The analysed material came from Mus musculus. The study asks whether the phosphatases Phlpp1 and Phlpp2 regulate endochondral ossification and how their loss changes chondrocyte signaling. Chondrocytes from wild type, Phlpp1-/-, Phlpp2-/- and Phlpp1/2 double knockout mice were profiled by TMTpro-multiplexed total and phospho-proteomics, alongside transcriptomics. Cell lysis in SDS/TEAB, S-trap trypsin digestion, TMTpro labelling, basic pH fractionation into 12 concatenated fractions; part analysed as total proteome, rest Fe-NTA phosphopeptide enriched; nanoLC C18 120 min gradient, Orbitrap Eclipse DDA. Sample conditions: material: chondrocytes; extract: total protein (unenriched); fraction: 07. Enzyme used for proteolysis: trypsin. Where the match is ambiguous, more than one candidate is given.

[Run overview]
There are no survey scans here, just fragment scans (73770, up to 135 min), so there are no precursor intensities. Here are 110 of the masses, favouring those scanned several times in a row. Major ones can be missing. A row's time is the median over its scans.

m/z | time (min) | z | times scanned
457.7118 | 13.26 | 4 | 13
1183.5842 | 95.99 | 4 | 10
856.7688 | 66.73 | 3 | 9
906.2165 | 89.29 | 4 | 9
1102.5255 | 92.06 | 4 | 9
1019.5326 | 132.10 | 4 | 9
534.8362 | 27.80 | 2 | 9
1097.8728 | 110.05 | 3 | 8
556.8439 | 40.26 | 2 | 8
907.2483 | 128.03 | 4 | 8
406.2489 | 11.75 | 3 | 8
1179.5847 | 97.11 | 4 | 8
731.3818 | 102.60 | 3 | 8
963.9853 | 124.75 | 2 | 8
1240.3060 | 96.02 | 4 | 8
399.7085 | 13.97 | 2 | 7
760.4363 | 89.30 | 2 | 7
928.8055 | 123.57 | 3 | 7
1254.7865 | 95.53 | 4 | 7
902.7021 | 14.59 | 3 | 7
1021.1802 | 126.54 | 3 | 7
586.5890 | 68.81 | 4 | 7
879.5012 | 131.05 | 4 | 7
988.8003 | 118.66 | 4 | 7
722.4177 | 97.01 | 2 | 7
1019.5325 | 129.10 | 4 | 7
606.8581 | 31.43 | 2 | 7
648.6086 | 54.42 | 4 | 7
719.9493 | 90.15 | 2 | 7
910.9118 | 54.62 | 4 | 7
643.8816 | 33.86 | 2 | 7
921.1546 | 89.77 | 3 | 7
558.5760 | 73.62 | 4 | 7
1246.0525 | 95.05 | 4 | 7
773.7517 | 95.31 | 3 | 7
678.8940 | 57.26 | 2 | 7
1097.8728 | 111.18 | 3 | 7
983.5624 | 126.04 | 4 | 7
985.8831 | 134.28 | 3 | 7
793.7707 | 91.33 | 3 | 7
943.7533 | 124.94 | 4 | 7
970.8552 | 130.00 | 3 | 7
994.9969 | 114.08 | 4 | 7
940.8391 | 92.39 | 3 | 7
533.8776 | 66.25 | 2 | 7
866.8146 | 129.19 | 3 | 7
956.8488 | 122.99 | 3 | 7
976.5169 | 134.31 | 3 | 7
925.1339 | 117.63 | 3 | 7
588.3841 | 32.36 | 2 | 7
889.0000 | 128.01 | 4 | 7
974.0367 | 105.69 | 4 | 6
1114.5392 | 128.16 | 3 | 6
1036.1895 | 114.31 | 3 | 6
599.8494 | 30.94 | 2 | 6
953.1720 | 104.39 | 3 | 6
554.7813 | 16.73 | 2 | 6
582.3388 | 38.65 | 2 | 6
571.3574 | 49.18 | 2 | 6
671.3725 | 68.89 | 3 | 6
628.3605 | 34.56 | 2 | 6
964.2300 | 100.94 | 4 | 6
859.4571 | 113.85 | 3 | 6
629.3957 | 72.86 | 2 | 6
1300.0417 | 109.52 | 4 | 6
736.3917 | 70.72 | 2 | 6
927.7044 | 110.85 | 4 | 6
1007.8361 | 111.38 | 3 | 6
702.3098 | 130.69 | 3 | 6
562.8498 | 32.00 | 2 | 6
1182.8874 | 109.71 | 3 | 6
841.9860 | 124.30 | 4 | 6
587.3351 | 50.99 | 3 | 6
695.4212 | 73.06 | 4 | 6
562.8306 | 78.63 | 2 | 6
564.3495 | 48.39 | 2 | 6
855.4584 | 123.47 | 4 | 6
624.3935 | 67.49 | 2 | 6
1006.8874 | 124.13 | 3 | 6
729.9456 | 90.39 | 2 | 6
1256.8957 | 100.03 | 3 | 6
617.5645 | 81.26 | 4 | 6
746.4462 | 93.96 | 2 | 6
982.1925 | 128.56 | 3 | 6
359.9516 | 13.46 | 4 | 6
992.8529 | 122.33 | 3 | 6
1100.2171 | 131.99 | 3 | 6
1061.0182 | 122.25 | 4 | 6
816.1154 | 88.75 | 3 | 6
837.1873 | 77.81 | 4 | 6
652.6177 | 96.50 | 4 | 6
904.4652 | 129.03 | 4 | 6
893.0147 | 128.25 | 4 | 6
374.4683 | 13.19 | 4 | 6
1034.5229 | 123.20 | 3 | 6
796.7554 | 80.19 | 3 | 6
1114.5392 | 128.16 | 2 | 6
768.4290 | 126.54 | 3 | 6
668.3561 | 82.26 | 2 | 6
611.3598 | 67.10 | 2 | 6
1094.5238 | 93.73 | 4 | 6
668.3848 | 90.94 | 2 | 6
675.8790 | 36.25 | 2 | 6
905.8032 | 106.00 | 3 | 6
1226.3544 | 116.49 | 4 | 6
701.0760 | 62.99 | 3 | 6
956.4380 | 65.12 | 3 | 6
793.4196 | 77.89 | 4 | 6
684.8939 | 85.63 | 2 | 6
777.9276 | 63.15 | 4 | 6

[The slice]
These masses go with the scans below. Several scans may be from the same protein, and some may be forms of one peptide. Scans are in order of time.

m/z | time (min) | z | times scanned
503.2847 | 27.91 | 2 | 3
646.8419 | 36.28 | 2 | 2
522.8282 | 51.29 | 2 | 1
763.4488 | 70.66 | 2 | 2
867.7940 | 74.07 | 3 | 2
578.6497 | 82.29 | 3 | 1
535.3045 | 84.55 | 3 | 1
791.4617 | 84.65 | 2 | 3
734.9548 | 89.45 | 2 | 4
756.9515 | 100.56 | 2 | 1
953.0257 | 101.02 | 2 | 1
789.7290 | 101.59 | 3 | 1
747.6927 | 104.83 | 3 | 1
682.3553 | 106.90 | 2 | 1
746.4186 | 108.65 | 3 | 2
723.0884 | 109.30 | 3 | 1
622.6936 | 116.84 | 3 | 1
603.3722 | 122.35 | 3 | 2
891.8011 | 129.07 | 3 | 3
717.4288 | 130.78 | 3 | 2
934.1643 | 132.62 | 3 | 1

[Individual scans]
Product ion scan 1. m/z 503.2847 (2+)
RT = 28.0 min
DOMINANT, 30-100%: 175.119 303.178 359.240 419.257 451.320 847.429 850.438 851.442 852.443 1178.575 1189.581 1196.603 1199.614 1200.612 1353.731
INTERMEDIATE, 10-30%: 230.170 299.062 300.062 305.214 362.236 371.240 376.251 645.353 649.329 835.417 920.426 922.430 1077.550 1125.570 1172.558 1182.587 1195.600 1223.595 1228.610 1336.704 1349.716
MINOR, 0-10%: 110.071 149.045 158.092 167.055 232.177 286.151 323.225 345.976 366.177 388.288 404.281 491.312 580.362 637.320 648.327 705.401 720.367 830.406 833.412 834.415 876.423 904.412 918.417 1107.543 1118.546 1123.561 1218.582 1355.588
Fragment annotation: none
Likeliest peptide: none found

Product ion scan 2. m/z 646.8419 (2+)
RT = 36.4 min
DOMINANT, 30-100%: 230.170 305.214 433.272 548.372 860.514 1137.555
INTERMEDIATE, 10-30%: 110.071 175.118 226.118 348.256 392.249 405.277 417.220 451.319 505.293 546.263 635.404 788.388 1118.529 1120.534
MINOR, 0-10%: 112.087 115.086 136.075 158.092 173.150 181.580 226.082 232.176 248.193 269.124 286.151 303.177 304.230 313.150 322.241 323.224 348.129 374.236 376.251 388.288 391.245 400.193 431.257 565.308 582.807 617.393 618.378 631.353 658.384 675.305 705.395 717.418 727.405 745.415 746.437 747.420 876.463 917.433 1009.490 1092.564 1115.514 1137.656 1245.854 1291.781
Fragment annotation:
cleaved tag	305.214
y1	175.118
a1	348.256
y6	788.388
b2	505.293
y3	417.220
y4	546.263
b3	618.378
b1	376.251
b4	747.420
y3-17	400.193
y1-17	158.092
y5	675.305
y2-17	286.151
b5	876.463
y2	303.177
y7	917.433
imm R-17	112.087
Likeliest peptide: (+304.21)-AELEENQR
How sure: 0.99
From: Transcriptional regulator ATRX (Atrx, Q61687)

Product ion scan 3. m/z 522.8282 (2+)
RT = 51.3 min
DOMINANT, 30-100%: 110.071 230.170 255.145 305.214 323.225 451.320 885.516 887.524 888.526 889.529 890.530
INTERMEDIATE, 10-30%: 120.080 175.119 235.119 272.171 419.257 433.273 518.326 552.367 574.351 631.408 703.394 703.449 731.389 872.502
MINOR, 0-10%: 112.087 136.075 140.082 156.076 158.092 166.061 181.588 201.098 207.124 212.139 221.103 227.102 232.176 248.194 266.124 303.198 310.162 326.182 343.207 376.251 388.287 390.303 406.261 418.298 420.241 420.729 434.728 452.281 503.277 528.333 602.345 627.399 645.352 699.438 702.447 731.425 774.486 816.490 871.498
Fragment annotation:
y2-17	255.145
cleaved tag	305.214
y1	175.119
b2	518.326
y2	272.171
b3	631.408
b1	419.257
b4	702.447
y3	343.207
y1-17	158.092
imm R-17	112.087
y3-17	326.182
Likeliest peptide: (+304.21)-NVLAAPR
How sure: 0.90
From: Polymerase (RNA) II (DNA directed) polypeptide M (Polr2m, A0A3B2WBC6)

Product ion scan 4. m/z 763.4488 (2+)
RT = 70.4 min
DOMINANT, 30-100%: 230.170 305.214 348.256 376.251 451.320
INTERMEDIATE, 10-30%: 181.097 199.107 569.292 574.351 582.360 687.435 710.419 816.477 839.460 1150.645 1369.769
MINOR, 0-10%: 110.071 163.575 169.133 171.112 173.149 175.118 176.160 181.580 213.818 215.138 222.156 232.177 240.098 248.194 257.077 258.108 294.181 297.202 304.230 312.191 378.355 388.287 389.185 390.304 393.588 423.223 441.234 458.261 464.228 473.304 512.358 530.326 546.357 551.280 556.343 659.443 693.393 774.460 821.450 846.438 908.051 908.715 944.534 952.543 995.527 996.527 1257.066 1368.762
Fragment annotation:
b1	376.251
cleaved tag	305.214
a1	348.256
y1	451.320
b3	574.351
y2	582.360
y7	1150.645
y4	839.460
b5	816.477
int PT	199.107
y3	710.419
b4	687.435
int PT-18	181.097
int PTIEQ	569.292
int PTIE	441.234
y3-17	693.393
b6	944.534
y5	952.543
int PT-28	171.112
a4	659.443
int PTI	312.191
int PTI-18	294.181
b3-18	556.343
y4-18	821.450
int TI	215.138
a3	546.357
b2	473.304
int EQ	258.108
int EQ-18	240.098
Likeliest peptide: (+304.21)-APTIEQMK(+304.21)
How sure: 0.99
From: Mitogen-activated protein kinase 1 (Mapk1, P63085)

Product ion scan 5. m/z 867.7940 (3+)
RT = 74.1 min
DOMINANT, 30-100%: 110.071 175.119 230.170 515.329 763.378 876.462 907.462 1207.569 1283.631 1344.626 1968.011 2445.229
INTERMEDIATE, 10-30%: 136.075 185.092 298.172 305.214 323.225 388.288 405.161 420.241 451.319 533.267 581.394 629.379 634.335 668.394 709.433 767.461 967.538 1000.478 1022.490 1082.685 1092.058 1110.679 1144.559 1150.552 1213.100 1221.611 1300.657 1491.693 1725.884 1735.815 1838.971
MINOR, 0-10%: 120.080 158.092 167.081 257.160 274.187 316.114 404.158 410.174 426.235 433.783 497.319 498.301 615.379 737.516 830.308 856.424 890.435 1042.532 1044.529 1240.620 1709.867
Fragment annotation:
y4	515.329
y7	907.462
y10	1207.569
y1	175.119
imm H	110.071
y11	1344.626
y14	1735.815
cleaved tag	305.214
a4	1082.685
b4	1110.679
imm Y	136.075
y8	1022.490
b5^2	629.379
y12	1491.693
y9	1150.552
y1-17	158.092
imm F	120.080
b2^2	433.783
y4-18	497.319
y2	274.187
y7-17	890.435
y2-17	257.160
y4-17	498.301
b1	737.516
Likeliest peptide: (+304.21)-K(+304.21)EPFFHGQDNYDQLVR
How sure: 0.99
From: Casein kinase II subunit alpha' (Csnk2a2, O54833)
Likely co-fragmented peptide: (+304.21)-DVDELPSLQPSVGSPSRPSSSR/3 at m/z 867.79, with y5 533.267, b3 634.335, b4 763.378, b5 876.462, y13 1300.657, y17 1725.884, y18 1838.971, y19 1968.011

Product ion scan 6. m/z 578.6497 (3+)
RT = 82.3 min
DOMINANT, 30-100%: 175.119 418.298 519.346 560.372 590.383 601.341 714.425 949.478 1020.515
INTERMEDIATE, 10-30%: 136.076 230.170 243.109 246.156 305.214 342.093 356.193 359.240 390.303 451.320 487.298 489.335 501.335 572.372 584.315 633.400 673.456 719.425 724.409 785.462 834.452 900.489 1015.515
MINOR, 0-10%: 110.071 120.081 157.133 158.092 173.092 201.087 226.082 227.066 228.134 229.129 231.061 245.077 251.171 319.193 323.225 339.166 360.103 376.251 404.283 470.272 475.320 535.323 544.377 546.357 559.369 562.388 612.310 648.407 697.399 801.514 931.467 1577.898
Fragment annotation:
y5	601.341
b3	590.383
b2	519.346
y6	714.425
b1	418.298
b6	949.478
y1	175.119
b7	1020.515
y7	785.462
b2-18	501.335
b4	719.425
y4	487.298
b3-18	572.372
y2	246.156
cleaved tag	305.214
y3	359.240
int NQ	243.109
y8	900.489
y5-17	584.315
y9	1015.515
b5	834.452
int LNQ	356.193
a1	390.303
int EDD-18	342.093
int ED-18	227.066
b6-18	931.467
int AE	201.087
y4-17	470.272
a3	562.388
int DD	231.061
y6-17	697.399
y1-17	158.092
y2-17	229.129
int TA	173.092
int LN	228.134
int EDD	360.103
int ED	245.077
Likeliest peptide: (+304.21)-LTAEDDALNQIAR
How sure: 0.99
From: Leucine rich repeat (in FLII) interacting protein 1 (Lrrfip1, A0A087WNU6)

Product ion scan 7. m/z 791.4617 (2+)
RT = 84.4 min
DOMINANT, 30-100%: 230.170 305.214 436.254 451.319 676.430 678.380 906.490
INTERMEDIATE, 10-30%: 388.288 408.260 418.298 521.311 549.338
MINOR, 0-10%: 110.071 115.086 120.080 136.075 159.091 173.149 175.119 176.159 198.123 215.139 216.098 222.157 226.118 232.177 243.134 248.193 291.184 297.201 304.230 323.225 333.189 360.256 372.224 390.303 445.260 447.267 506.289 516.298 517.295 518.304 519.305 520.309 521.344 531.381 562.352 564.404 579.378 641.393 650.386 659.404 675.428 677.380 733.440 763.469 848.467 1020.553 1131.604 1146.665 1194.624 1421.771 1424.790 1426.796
Fragment annotation:
y3	676.430
b5	906.490
b3	678.380
y1	451.319
b1	436.254
cleaved tag	305.214
b2	549.338
a1	408.260
y2	579.378
a3	650.386
int PQ	226.118
a2	521.344
y2-17	562.352
int LE	243.134
y7	1146.665
y3-17	659.404
int LE-28	215.139
int PQ-28	198.123
y6^2	517.295
b7	1131.604
Likeliest peptide: (+304.21)-MLEIDPQK(+304.21)
How sure: 0.99
From: Acetyl-CoA acetyltransferase, mitochondrial (Acat1, Q8QZT1)

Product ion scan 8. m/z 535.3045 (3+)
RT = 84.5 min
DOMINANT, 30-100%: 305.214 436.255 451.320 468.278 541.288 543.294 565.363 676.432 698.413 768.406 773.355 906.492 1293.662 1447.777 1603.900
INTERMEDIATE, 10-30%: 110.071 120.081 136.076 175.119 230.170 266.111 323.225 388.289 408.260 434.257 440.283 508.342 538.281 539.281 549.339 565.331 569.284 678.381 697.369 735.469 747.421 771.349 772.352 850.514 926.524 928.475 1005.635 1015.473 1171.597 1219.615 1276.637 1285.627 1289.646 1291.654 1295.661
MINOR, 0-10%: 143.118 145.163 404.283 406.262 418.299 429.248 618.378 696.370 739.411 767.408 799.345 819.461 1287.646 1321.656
Fragment annotation:
y1	451.320
b1	436.255
cleaved tag	305.214
precursor	1603.900
y3	676.432
b3	678.381
b5	928.475
b2	549.339
a1	408.260
y5	926.524
Likeliest peptide: (+304.21)-MLEIDPQK(+304.21) and a sodium ion in place of a proton (+21.982 Da), position not fixed by the fragments
How sure: 0.40
From: Acetyl-CoA acetyltransferase, mitochondrial (Acat1, Q8QZT1), if the peptide is right

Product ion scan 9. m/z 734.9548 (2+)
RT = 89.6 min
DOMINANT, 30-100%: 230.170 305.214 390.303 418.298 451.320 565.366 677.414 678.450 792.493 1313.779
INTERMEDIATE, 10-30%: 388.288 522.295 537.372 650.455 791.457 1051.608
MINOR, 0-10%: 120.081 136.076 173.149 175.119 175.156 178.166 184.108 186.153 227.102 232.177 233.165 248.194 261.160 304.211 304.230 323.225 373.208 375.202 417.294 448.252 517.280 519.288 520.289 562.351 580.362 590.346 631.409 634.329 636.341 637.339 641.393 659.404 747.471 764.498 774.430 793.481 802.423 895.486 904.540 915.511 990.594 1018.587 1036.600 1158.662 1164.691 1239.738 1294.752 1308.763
Fragment annotation:
y3	677.414
b1	418.298
b2	565.366
a1	390.303
b4	792.493
y1	451.320
cleaved tag	305.214
b3	678.450
y4	791.457
a3	650.455
y6	1051.608
a2	537.372
a4	764.498
y2	580.362
y5	904.540
y4-17	774.430
imm F	120.081
y3-18	659.404
b6	1018.587
int FL-28	233.165
int FL	261.160
int FLN	375.202
a6	990.594
y2-18	562.351
int PE	227.102
Likeliest peptide: (+304.21)-IFLNPEK(+304.21)
How sure: 0.99
From: Procollagen-lysine,2-oxoglutarate 5-dioxygenase 1 (Plod1, Q9R0E2)

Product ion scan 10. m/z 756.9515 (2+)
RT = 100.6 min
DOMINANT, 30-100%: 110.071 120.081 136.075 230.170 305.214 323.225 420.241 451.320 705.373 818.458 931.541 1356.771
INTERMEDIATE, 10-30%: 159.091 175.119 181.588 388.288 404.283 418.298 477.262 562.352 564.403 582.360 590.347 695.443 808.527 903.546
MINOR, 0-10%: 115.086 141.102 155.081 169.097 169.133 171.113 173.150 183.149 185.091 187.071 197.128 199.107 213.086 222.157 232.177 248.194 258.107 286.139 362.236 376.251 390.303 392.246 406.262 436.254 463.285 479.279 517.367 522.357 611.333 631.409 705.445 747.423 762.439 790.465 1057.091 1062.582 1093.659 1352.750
Fragment annotation:
y1	451.320
b4	705.373
cleaved tag	305.214
b5	818.458
b1	420.241
b6	931.541
y2	582.360
y3	695.443
a3	562.352
y4	808.527
b2	477.262
b3	590.347
a6	903.546
b7	1062.582
int GID	286.139
a1	392.246
a5	790.465
y7	1093.659
Likeliest peptide: (+304.21)-N(+0.98)GIDLLMK(+304.21)
How sure: 0.99
From: Actin-related protein 2/3 complex subunit 5-like protein (Arpc5l, Q9D898)

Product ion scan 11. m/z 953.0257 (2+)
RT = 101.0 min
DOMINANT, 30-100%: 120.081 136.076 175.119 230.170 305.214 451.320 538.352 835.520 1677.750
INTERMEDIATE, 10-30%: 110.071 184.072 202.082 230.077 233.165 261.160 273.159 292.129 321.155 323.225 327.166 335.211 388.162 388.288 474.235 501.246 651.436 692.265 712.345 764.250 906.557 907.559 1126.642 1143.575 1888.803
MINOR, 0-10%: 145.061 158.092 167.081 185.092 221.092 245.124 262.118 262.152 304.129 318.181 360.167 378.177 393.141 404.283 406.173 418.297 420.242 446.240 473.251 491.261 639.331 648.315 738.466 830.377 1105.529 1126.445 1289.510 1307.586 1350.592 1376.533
Fragment annotation:
y5	835.520
imm F	120.081
y1	451.320
y2	538.352
imm Y	136.076
cleaved tag	305.214
b6-18	501.246
a2	233.165
y3	651.436
b2	261.160
y8	1126.642
y6+i	907.559
int GSG	202.082
y6	906.557
int GSG-18	184.072
int GYA	292.129
y4	738.466
int PS	185.092
int GGF	262.118
b3	318.181
b7-18	648.315
int GY	221.092
int PS-18	167.081
int GS	145.061
Likeliest peptide: FLGSGGFIGYAPSLSK(+304.21)
How sure: 0.99
From: Procollagen-lysine,2-oxoglutarate 5-dioxygenase 1 (Plod1, Q9R0E2)

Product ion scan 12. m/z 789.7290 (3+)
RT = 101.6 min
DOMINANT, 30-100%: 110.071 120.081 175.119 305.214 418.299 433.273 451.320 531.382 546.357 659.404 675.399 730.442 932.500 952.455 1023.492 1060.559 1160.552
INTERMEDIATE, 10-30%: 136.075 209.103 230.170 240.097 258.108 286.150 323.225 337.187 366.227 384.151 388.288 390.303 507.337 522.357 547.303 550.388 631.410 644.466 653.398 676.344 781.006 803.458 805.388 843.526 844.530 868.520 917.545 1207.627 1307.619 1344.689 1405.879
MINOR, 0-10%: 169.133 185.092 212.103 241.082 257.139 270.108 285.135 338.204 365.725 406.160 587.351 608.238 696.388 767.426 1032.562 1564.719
Fragment annotation:
y8	1023.492
y9	1160.552
imm H	110.071
y7	952.455
b3	675.399
b1	433.273
b2	546.357
imm F	120.081
b5	932.500
b6	1060.559
y1	175.119
cleaved tag	305.214
b4	803.458
y6	805.388
y10	1307.619
b7	1207.627
y5	676.344
y4	547.303
int EQ	258.108
int EQ-18	240.097
int HA	209.103
y2-17	286.150
b8	1344.689
int FH	285.135
int FEE	406.160
y12	1564.719
int FH-28	257.139
a6	1032.562
Likeliest peptide: (+304.21)-QLEQEQFHAFEEMIQR
How sure: 0.99
From: STAM-binding protein (Stambp, Q9CQ26)

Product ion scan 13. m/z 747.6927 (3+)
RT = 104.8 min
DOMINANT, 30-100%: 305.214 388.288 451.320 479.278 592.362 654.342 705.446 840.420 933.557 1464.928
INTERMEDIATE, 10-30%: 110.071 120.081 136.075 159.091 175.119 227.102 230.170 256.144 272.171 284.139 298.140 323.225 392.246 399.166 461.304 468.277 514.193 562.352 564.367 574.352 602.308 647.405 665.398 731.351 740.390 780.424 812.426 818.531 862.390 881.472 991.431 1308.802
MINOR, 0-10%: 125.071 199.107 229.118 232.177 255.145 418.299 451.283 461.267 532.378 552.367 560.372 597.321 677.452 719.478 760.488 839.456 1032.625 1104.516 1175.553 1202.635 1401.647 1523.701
Fragment annotation:
cleaved tag	305.214
b4	840.420
b3	654.342
y7	862.390
a4	812.426
imm W	159.091
int PEA	298.140
y8	991.431
y5	602.308
y2	272.171
y6	731.351
imm Y	136.075
y1	175.119
b1	468.277
y9	1104.516
y2-17	255.145
b2	597.321
y10	1175.553
y12	1401.647
Likeliest peptide: (+304.21)-YEGWPEALEMEGC(+57.02)IPR
How sure: 0.99
From: Protein FAM3A (Fam3a, Q9D8T0)

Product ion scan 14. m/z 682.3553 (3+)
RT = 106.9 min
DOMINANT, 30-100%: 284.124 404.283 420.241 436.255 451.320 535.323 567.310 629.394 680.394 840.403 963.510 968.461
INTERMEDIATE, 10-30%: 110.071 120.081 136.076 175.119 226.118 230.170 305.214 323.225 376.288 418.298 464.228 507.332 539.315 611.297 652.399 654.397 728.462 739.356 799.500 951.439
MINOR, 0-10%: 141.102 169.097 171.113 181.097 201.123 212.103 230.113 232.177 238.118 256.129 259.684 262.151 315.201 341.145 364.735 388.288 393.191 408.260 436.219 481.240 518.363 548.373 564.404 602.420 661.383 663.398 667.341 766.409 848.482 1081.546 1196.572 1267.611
Fragment annotation:
b3	680.394
b2	567.310
b6	963.510
int PAD	284.124
y7	840.403
b1	420.241
y8	968.461
cleaved tag	305.214
y5	611.297
a3	652.399
imm F	120.081
y1	175.119
y6	739.356
a2	539.315
y4	464.228
y8-17	951.439
int PA	169.097
int PA-28	141.102
y10	1196.572
int QT-18	212.103
y9	1081.546
y2	262.151
int QT	230.113
y3	393.191
b5	848.482
y11	1267.611
Likeliest peptide: (+304.21)-DFLPADIQTQFAMSR selected as M+1
How sure: 0.99
From: Sorting nexin-8 (Snx8, Q8CFD4)

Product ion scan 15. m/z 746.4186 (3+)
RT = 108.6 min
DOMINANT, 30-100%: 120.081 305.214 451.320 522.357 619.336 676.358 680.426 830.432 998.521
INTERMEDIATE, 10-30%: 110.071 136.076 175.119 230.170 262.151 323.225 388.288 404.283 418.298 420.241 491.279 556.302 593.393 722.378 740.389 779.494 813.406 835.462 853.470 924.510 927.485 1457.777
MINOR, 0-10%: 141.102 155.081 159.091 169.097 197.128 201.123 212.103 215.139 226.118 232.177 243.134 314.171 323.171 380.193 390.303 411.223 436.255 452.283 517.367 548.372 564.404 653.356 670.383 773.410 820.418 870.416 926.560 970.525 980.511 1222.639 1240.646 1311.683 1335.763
Fragment annotation:
b6	830.432
y1	451.320
b4	676.358
b8	998.521
b3	619.336
y2	522.357
y4	680.426
imm F	120.081
cleaved tag	305.214
b7	927.485
b1	420.241
y3	593.393
b6-17	813.406
y5	779.494
b2	491.279
int GPG	212.103
int LE	243.134
b8-18	980.511
b5	773.410
b10-18	1222.639
int PGPA	323.171
a8	970.525
int GP	155.081
int PA	169.097
int PALE	411.223
y6	926.560
b10	1240.646
int PGPAL	436.255
int PA-28	141.102
b11	1311.683
int ALE	314.171
int GPA	226.118
int LE-28	215.139
Likeliest peptide: (+304.21)-DAQGPGPALEAFVSAAK(+304.21)
How sure: 0.99
From: Nucleolar pre-ribosomal-associated protein 1 (Urb1, Q571H0)

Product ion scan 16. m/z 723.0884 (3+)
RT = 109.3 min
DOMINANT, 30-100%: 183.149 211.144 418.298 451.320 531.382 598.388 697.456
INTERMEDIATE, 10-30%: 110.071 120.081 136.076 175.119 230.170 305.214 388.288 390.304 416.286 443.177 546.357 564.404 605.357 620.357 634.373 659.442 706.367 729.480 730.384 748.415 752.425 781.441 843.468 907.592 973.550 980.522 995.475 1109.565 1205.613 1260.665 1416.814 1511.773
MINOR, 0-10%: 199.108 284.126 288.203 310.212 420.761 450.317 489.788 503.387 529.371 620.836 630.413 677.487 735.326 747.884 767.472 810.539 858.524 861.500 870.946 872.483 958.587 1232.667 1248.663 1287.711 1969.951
Fragment annotation:
b2	531.382
y2	598.388
y1	451.320
b1	418.298
int LP-28	183.149
int LP	211.144
y3	697.456
imm F	120.081
cleaved tag	305.214
b9	1260.665
y5	907.592
b4	729.480
b6	973.550
a1	390.304
int PTED	443.177
y4	810.539
int PLV	310.212
a9	1232.667
b5	858.524
int PT	199.108
int GEP	284.126
a2	503.387
Likeliest peptide: (+304.21)-LLPTEDTGEPLVFK(+304.21)
How sure: 0.99
From: Nucleolar pre-ribosomal-associated protein 1 (Urb1, Q571H0)
Likely co-fragmented peptide: (+304.21)-LQLALDVEHLGEQIQR/3 at m/z 722.74, with y1 175.119, b2 546.357, b3 659.442, y6 730.384, y7 843.468, b6 958.587, y8 980.522, y9 1109.565

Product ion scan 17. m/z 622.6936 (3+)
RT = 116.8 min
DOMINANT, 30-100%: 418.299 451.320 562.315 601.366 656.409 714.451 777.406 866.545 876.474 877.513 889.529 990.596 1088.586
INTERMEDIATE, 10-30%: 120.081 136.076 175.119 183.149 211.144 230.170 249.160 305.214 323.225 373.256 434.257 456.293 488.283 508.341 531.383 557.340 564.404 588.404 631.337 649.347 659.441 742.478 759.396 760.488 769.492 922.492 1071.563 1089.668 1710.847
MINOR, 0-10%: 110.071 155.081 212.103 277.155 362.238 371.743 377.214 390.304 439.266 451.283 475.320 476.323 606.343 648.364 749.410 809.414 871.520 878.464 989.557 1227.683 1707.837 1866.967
Fragment annotation:
b4	777.406
y7	877.513
y6	714.451
y8	990.596
b5	876.474
b2	562.315
y5	601.366
b3-18	631.337
y1	175.119
imm Y	136.076
b1	434.257
y3	373.256
b3	649.347
b4-18	759.396
cleaved tag	305.214
y4	488.283
y9	1089.668
a4	749.410
b6	989.557
Likeliest peptide: (+304.21)-EQSQVLYLLDVVR
How sure: 0.99
From: Nucleolar pre-ribosomal-associated protein 1 (Urb1, Q571H0)
Likely co-fragmented peptide: (+304.21)-LLGATELPIVTPALR/3 at m/z 623.39, with y4 456.293, b2 531.383, y5 557.340, b3 588.404, y6 656.409, b4 659.441, b5 760.488, y7 769.492, y8 866.545, b6 889.529

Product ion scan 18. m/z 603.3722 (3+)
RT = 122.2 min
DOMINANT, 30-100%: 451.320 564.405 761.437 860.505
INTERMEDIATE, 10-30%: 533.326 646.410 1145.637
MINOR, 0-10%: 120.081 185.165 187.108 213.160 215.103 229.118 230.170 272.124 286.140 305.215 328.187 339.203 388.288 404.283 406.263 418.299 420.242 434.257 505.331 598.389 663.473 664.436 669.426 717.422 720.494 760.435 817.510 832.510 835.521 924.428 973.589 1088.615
Fragment annotation:
b4	761.437
y2	564.405
b5	860.505
y1	451.320
b2	533.326
b3	646.410
b8	1145.637
b1	434.257
y4	720.494
y5	835.521
int LD	229.118
b6	973.589
int LDG	286.140
b7	1088.615
int VLD	328.187
a5	832.510
cleaved tag	305.215
y3	663.473
int DV-28	187.108
a2	505.331
int VL-28	185.165
int DGV	272.124
int VL	213.160
int DV	215.103
a1	406.263
y5-18	817.510
Likeliest peptide: (+304.21)-EVLDVLDGVLK(+304.21)
How sure: 0.99
From: Small ribosomal subunit protein mS27 (Mrps27, Q8BK72)

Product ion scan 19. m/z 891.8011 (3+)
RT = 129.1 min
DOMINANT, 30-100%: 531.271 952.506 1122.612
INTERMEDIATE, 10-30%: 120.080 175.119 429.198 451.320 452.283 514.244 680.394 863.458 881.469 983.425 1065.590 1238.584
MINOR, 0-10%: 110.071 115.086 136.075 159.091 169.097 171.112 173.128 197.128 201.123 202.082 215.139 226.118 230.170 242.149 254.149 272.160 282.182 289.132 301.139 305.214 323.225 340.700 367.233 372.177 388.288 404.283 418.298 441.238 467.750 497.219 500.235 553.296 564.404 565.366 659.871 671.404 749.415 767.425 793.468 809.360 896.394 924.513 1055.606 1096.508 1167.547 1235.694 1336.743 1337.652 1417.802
Fragment annotation:
y4	531.271
b6	952.506
b8	1122.612
b7	1065.590
b5	881.469
b3	680.394
y8	983.425
imm F	120.080
y11	1238.584
b1	452.283
y4-17	514.244
y1	175.119
b5-18	863.458
int PQ	226.118
b2	565.366
cleaved tag	305.214
imm Y	136.075
y10	1167.547
b4	767.425
y9	1096.508
int GLT-18	254.149
b4-18	749.415
y7	896.394
int TV	201.123
b10	1336.743
int GLT	272.160
a6	924.513
b11-18	1417.802
int ALG	242.149
int TV-28	173.128
int LT-18	197.128
y6	809.360
int SN	202.082
y2-17	289.132
int LG	171.112
b9	1235.694
int LT	215.139
y12	1337.652
Likeliest peptide: (+304.21)-FLDSNALGLTVAALSSYDPQMR
How sure: 0.99
From: Nucleolar pre-ribosomal-associated protein 1 (Urb1, Q571H0)

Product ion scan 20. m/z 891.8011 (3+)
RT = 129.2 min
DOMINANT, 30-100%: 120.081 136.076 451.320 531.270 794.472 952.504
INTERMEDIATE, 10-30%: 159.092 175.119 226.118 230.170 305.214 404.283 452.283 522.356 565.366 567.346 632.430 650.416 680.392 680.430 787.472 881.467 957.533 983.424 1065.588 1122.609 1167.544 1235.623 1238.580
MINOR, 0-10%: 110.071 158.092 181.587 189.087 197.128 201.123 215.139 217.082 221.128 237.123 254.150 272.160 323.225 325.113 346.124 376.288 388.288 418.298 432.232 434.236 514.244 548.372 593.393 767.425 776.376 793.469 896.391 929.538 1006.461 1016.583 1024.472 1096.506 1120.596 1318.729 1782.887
The same precursor as scan 19 and at about the same time. Shared peaks include that scan's b8, y1, y4, y7, y8, y9, y10 and y11.
Fragment annotation:
y4	531.270
b6	952.504
imm F	120.081
imm Y	136.076
b5	881.467
b8	1122.609
b7	1065.588
b3	680.392
y8	983.424
cleaved tag	305.214
y1	175.119
b1	452.283
y11	1238.580
b2	565.366
int PQ	226.118
y10	1167.544
y7	896.391
b4	767.425
int GLT-18	254.150
y9	1096.506
y4-17	514.244
b10-18	1318.729
int GLT	272.160
int TV	201.123
int LT-18	197.128
y1-17	158.092
int LT	215.139
Likeliest peptide: (+304.21)-FLDSNALGLTVAALSSYDPQMR
How sure: 0.99
From: Nucleolar pre-ribosomal-associated protein 1 (Urb1, Q571H0)

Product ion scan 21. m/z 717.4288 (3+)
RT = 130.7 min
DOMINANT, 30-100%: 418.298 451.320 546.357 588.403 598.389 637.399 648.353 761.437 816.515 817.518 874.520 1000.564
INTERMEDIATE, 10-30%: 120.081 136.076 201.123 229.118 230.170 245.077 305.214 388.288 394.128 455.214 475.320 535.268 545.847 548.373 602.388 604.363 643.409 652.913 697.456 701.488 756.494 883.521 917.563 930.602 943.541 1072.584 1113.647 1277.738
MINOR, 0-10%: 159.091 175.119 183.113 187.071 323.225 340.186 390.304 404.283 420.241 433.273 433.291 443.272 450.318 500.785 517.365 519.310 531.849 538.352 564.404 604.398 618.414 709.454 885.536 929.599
Fragment annotation:
y1	451.320
b6	1000.564
b2	546.357
y2	637.399
b1	418.298
cleaved tag	305.214
int PLED	455.214
b4	756.494
b7	1113.647
b3	643.409
a1	390.304
int PLE	340.186
imm W	159.091
b5	885.536
Likeliest peptide: (+304.21)-IQPLEDIISTVWK(+304.21)
How sure: 0.99
From: Transcriptional regulator ATRX (Atrx, Q61687)

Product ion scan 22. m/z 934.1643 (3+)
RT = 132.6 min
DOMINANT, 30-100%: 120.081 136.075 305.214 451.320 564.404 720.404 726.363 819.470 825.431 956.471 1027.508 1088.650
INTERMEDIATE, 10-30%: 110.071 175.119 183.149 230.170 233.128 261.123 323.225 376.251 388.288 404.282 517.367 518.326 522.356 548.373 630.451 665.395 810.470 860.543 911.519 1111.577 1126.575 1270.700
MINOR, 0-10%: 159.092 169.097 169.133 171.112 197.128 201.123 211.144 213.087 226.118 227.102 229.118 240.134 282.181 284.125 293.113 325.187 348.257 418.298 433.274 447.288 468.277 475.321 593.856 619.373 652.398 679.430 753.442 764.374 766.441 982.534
Fragment annotation:
y1	451.320
b4	825.431
b6	1027.508
b5	956.471
imm F	120.081
imm Y	136.075
b3	726.363
y2	564.404
cleaved tag	305.214
b7	1126.575
int PY	261.123
int PY-28	233.128
y8	1270.700
y4	810.470
y5	911.519
y3	679.430
int VT	201.123
int EV	229.118
b1	468.277
int AV	171.112
Likeliest peptide: (+304.21)-YEEVMAVLGSFPYVTMDIK(+304.21)
How sure: 0.99
From: Translocation protein SEC63 homolog (Sec63, Q8VHE0)

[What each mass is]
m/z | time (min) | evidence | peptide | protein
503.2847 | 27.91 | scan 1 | unknown | -
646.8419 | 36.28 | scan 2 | (+304.21)-AELEENQR | Atrx
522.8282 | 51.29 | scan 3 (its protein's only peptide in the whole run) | (+304.21)-NVLAAPR | Polr2m (rests on one peptide)
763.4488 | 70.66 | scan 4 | (+304.21)-APTIEQMK(+304.21) | Mapk1
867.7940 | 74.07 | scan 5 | (+304.21)-K(+304.21)EPFFHGQDNYDQLVR | Csnk2a2
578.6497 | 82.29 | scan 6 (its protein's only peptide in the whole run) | (+304.21)-LTAEDDALNQIAR | Lrrfip1 (rests on one peptide)
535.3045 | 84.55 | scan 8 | (+304.21)-MLEIDPQK(+304.21) and a sodium ion in place of a proton (+21.982 Da), position not fixed by the fragments (only a guess) | Acat1, if the peptide is right
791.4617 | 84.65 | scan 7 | (+304.21)-MLEIDPQK(+304.21) | Acat1
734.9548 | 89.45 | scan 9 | (+304.21)-IFLNPEK(+304.21) | Plod1
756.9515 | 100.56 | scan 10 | (+304.21)-N(+0.98)GIDLLMK(+304.21) | Arpc5l
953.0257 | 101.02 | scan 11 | FLGSGGFIGYAPSLSK(+304.21) | Plod1
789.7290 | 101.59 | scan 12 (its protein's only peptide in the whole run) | (+304.21)-QLEQEQFHAFEEMIQR | Stambp (rests on one peptide)
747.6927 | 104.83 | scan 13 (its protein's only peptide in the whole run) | (+304.21)-YEGWPEALEMEGC(+57.02)IPR | Fam3a (rests on one peptide)
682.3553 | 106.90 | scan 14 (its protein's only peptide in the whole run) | (+304.21)-DFLPADIQTQFAMSR selected as M+1 | Snx8 (rests on one peptide)
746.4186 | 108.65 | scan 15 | (+304.21)-DAQGPGPALEAFVSAAK(+304.21) | Urb1
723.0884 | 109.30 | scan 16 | (+304.21)-LLPTEDTGEPLVFK(+304.21) | Urb1
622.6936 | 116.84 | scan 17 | (+304.21)-EQSQVLYLLDVVR | Urb1
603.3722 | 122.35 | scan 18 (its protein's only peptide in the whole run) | (+304.21)-EVLDVLDGVLK(+304.21) | Mrps27 (rests on one peptide)
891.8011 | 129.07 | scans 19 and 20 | (+304.21)-FLDSNALGLTVAALSSYDPQMR | Urb1
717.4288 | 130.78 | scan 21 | (+304.21)-IQPLEDIISTVWK(+304.21) | Atrx
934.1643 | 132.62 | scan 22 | (+304.21)-YEEVMAVLGSFPYVTMDIK(+304.21) | Sec63

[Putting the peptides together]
- Scans 2 and 21: 2 peptides of Transcriptional regulator ATRX (Atrx, Q61687). These scans cover residues 1397-1404 and 2330-2342 of its 2476 residues.
- Scans 9 and 11: 2 peptides of Procollagen-lysine,2-oxoglutarate 5-dioxygenase 1 (Plod1, Q9R0E2). These scans cover residues 152-167 and 187-193 of its 728 residues.
- Scans 15, 16, 17, 19 and 20: 4 peptides of Nucleolar pre-ribosomal-associated protein 1 (Urb1, Q571H0). These scans cover residues 41-57, 1612-1625, 1661-1682 and 1703-1715 of its 2274 residues.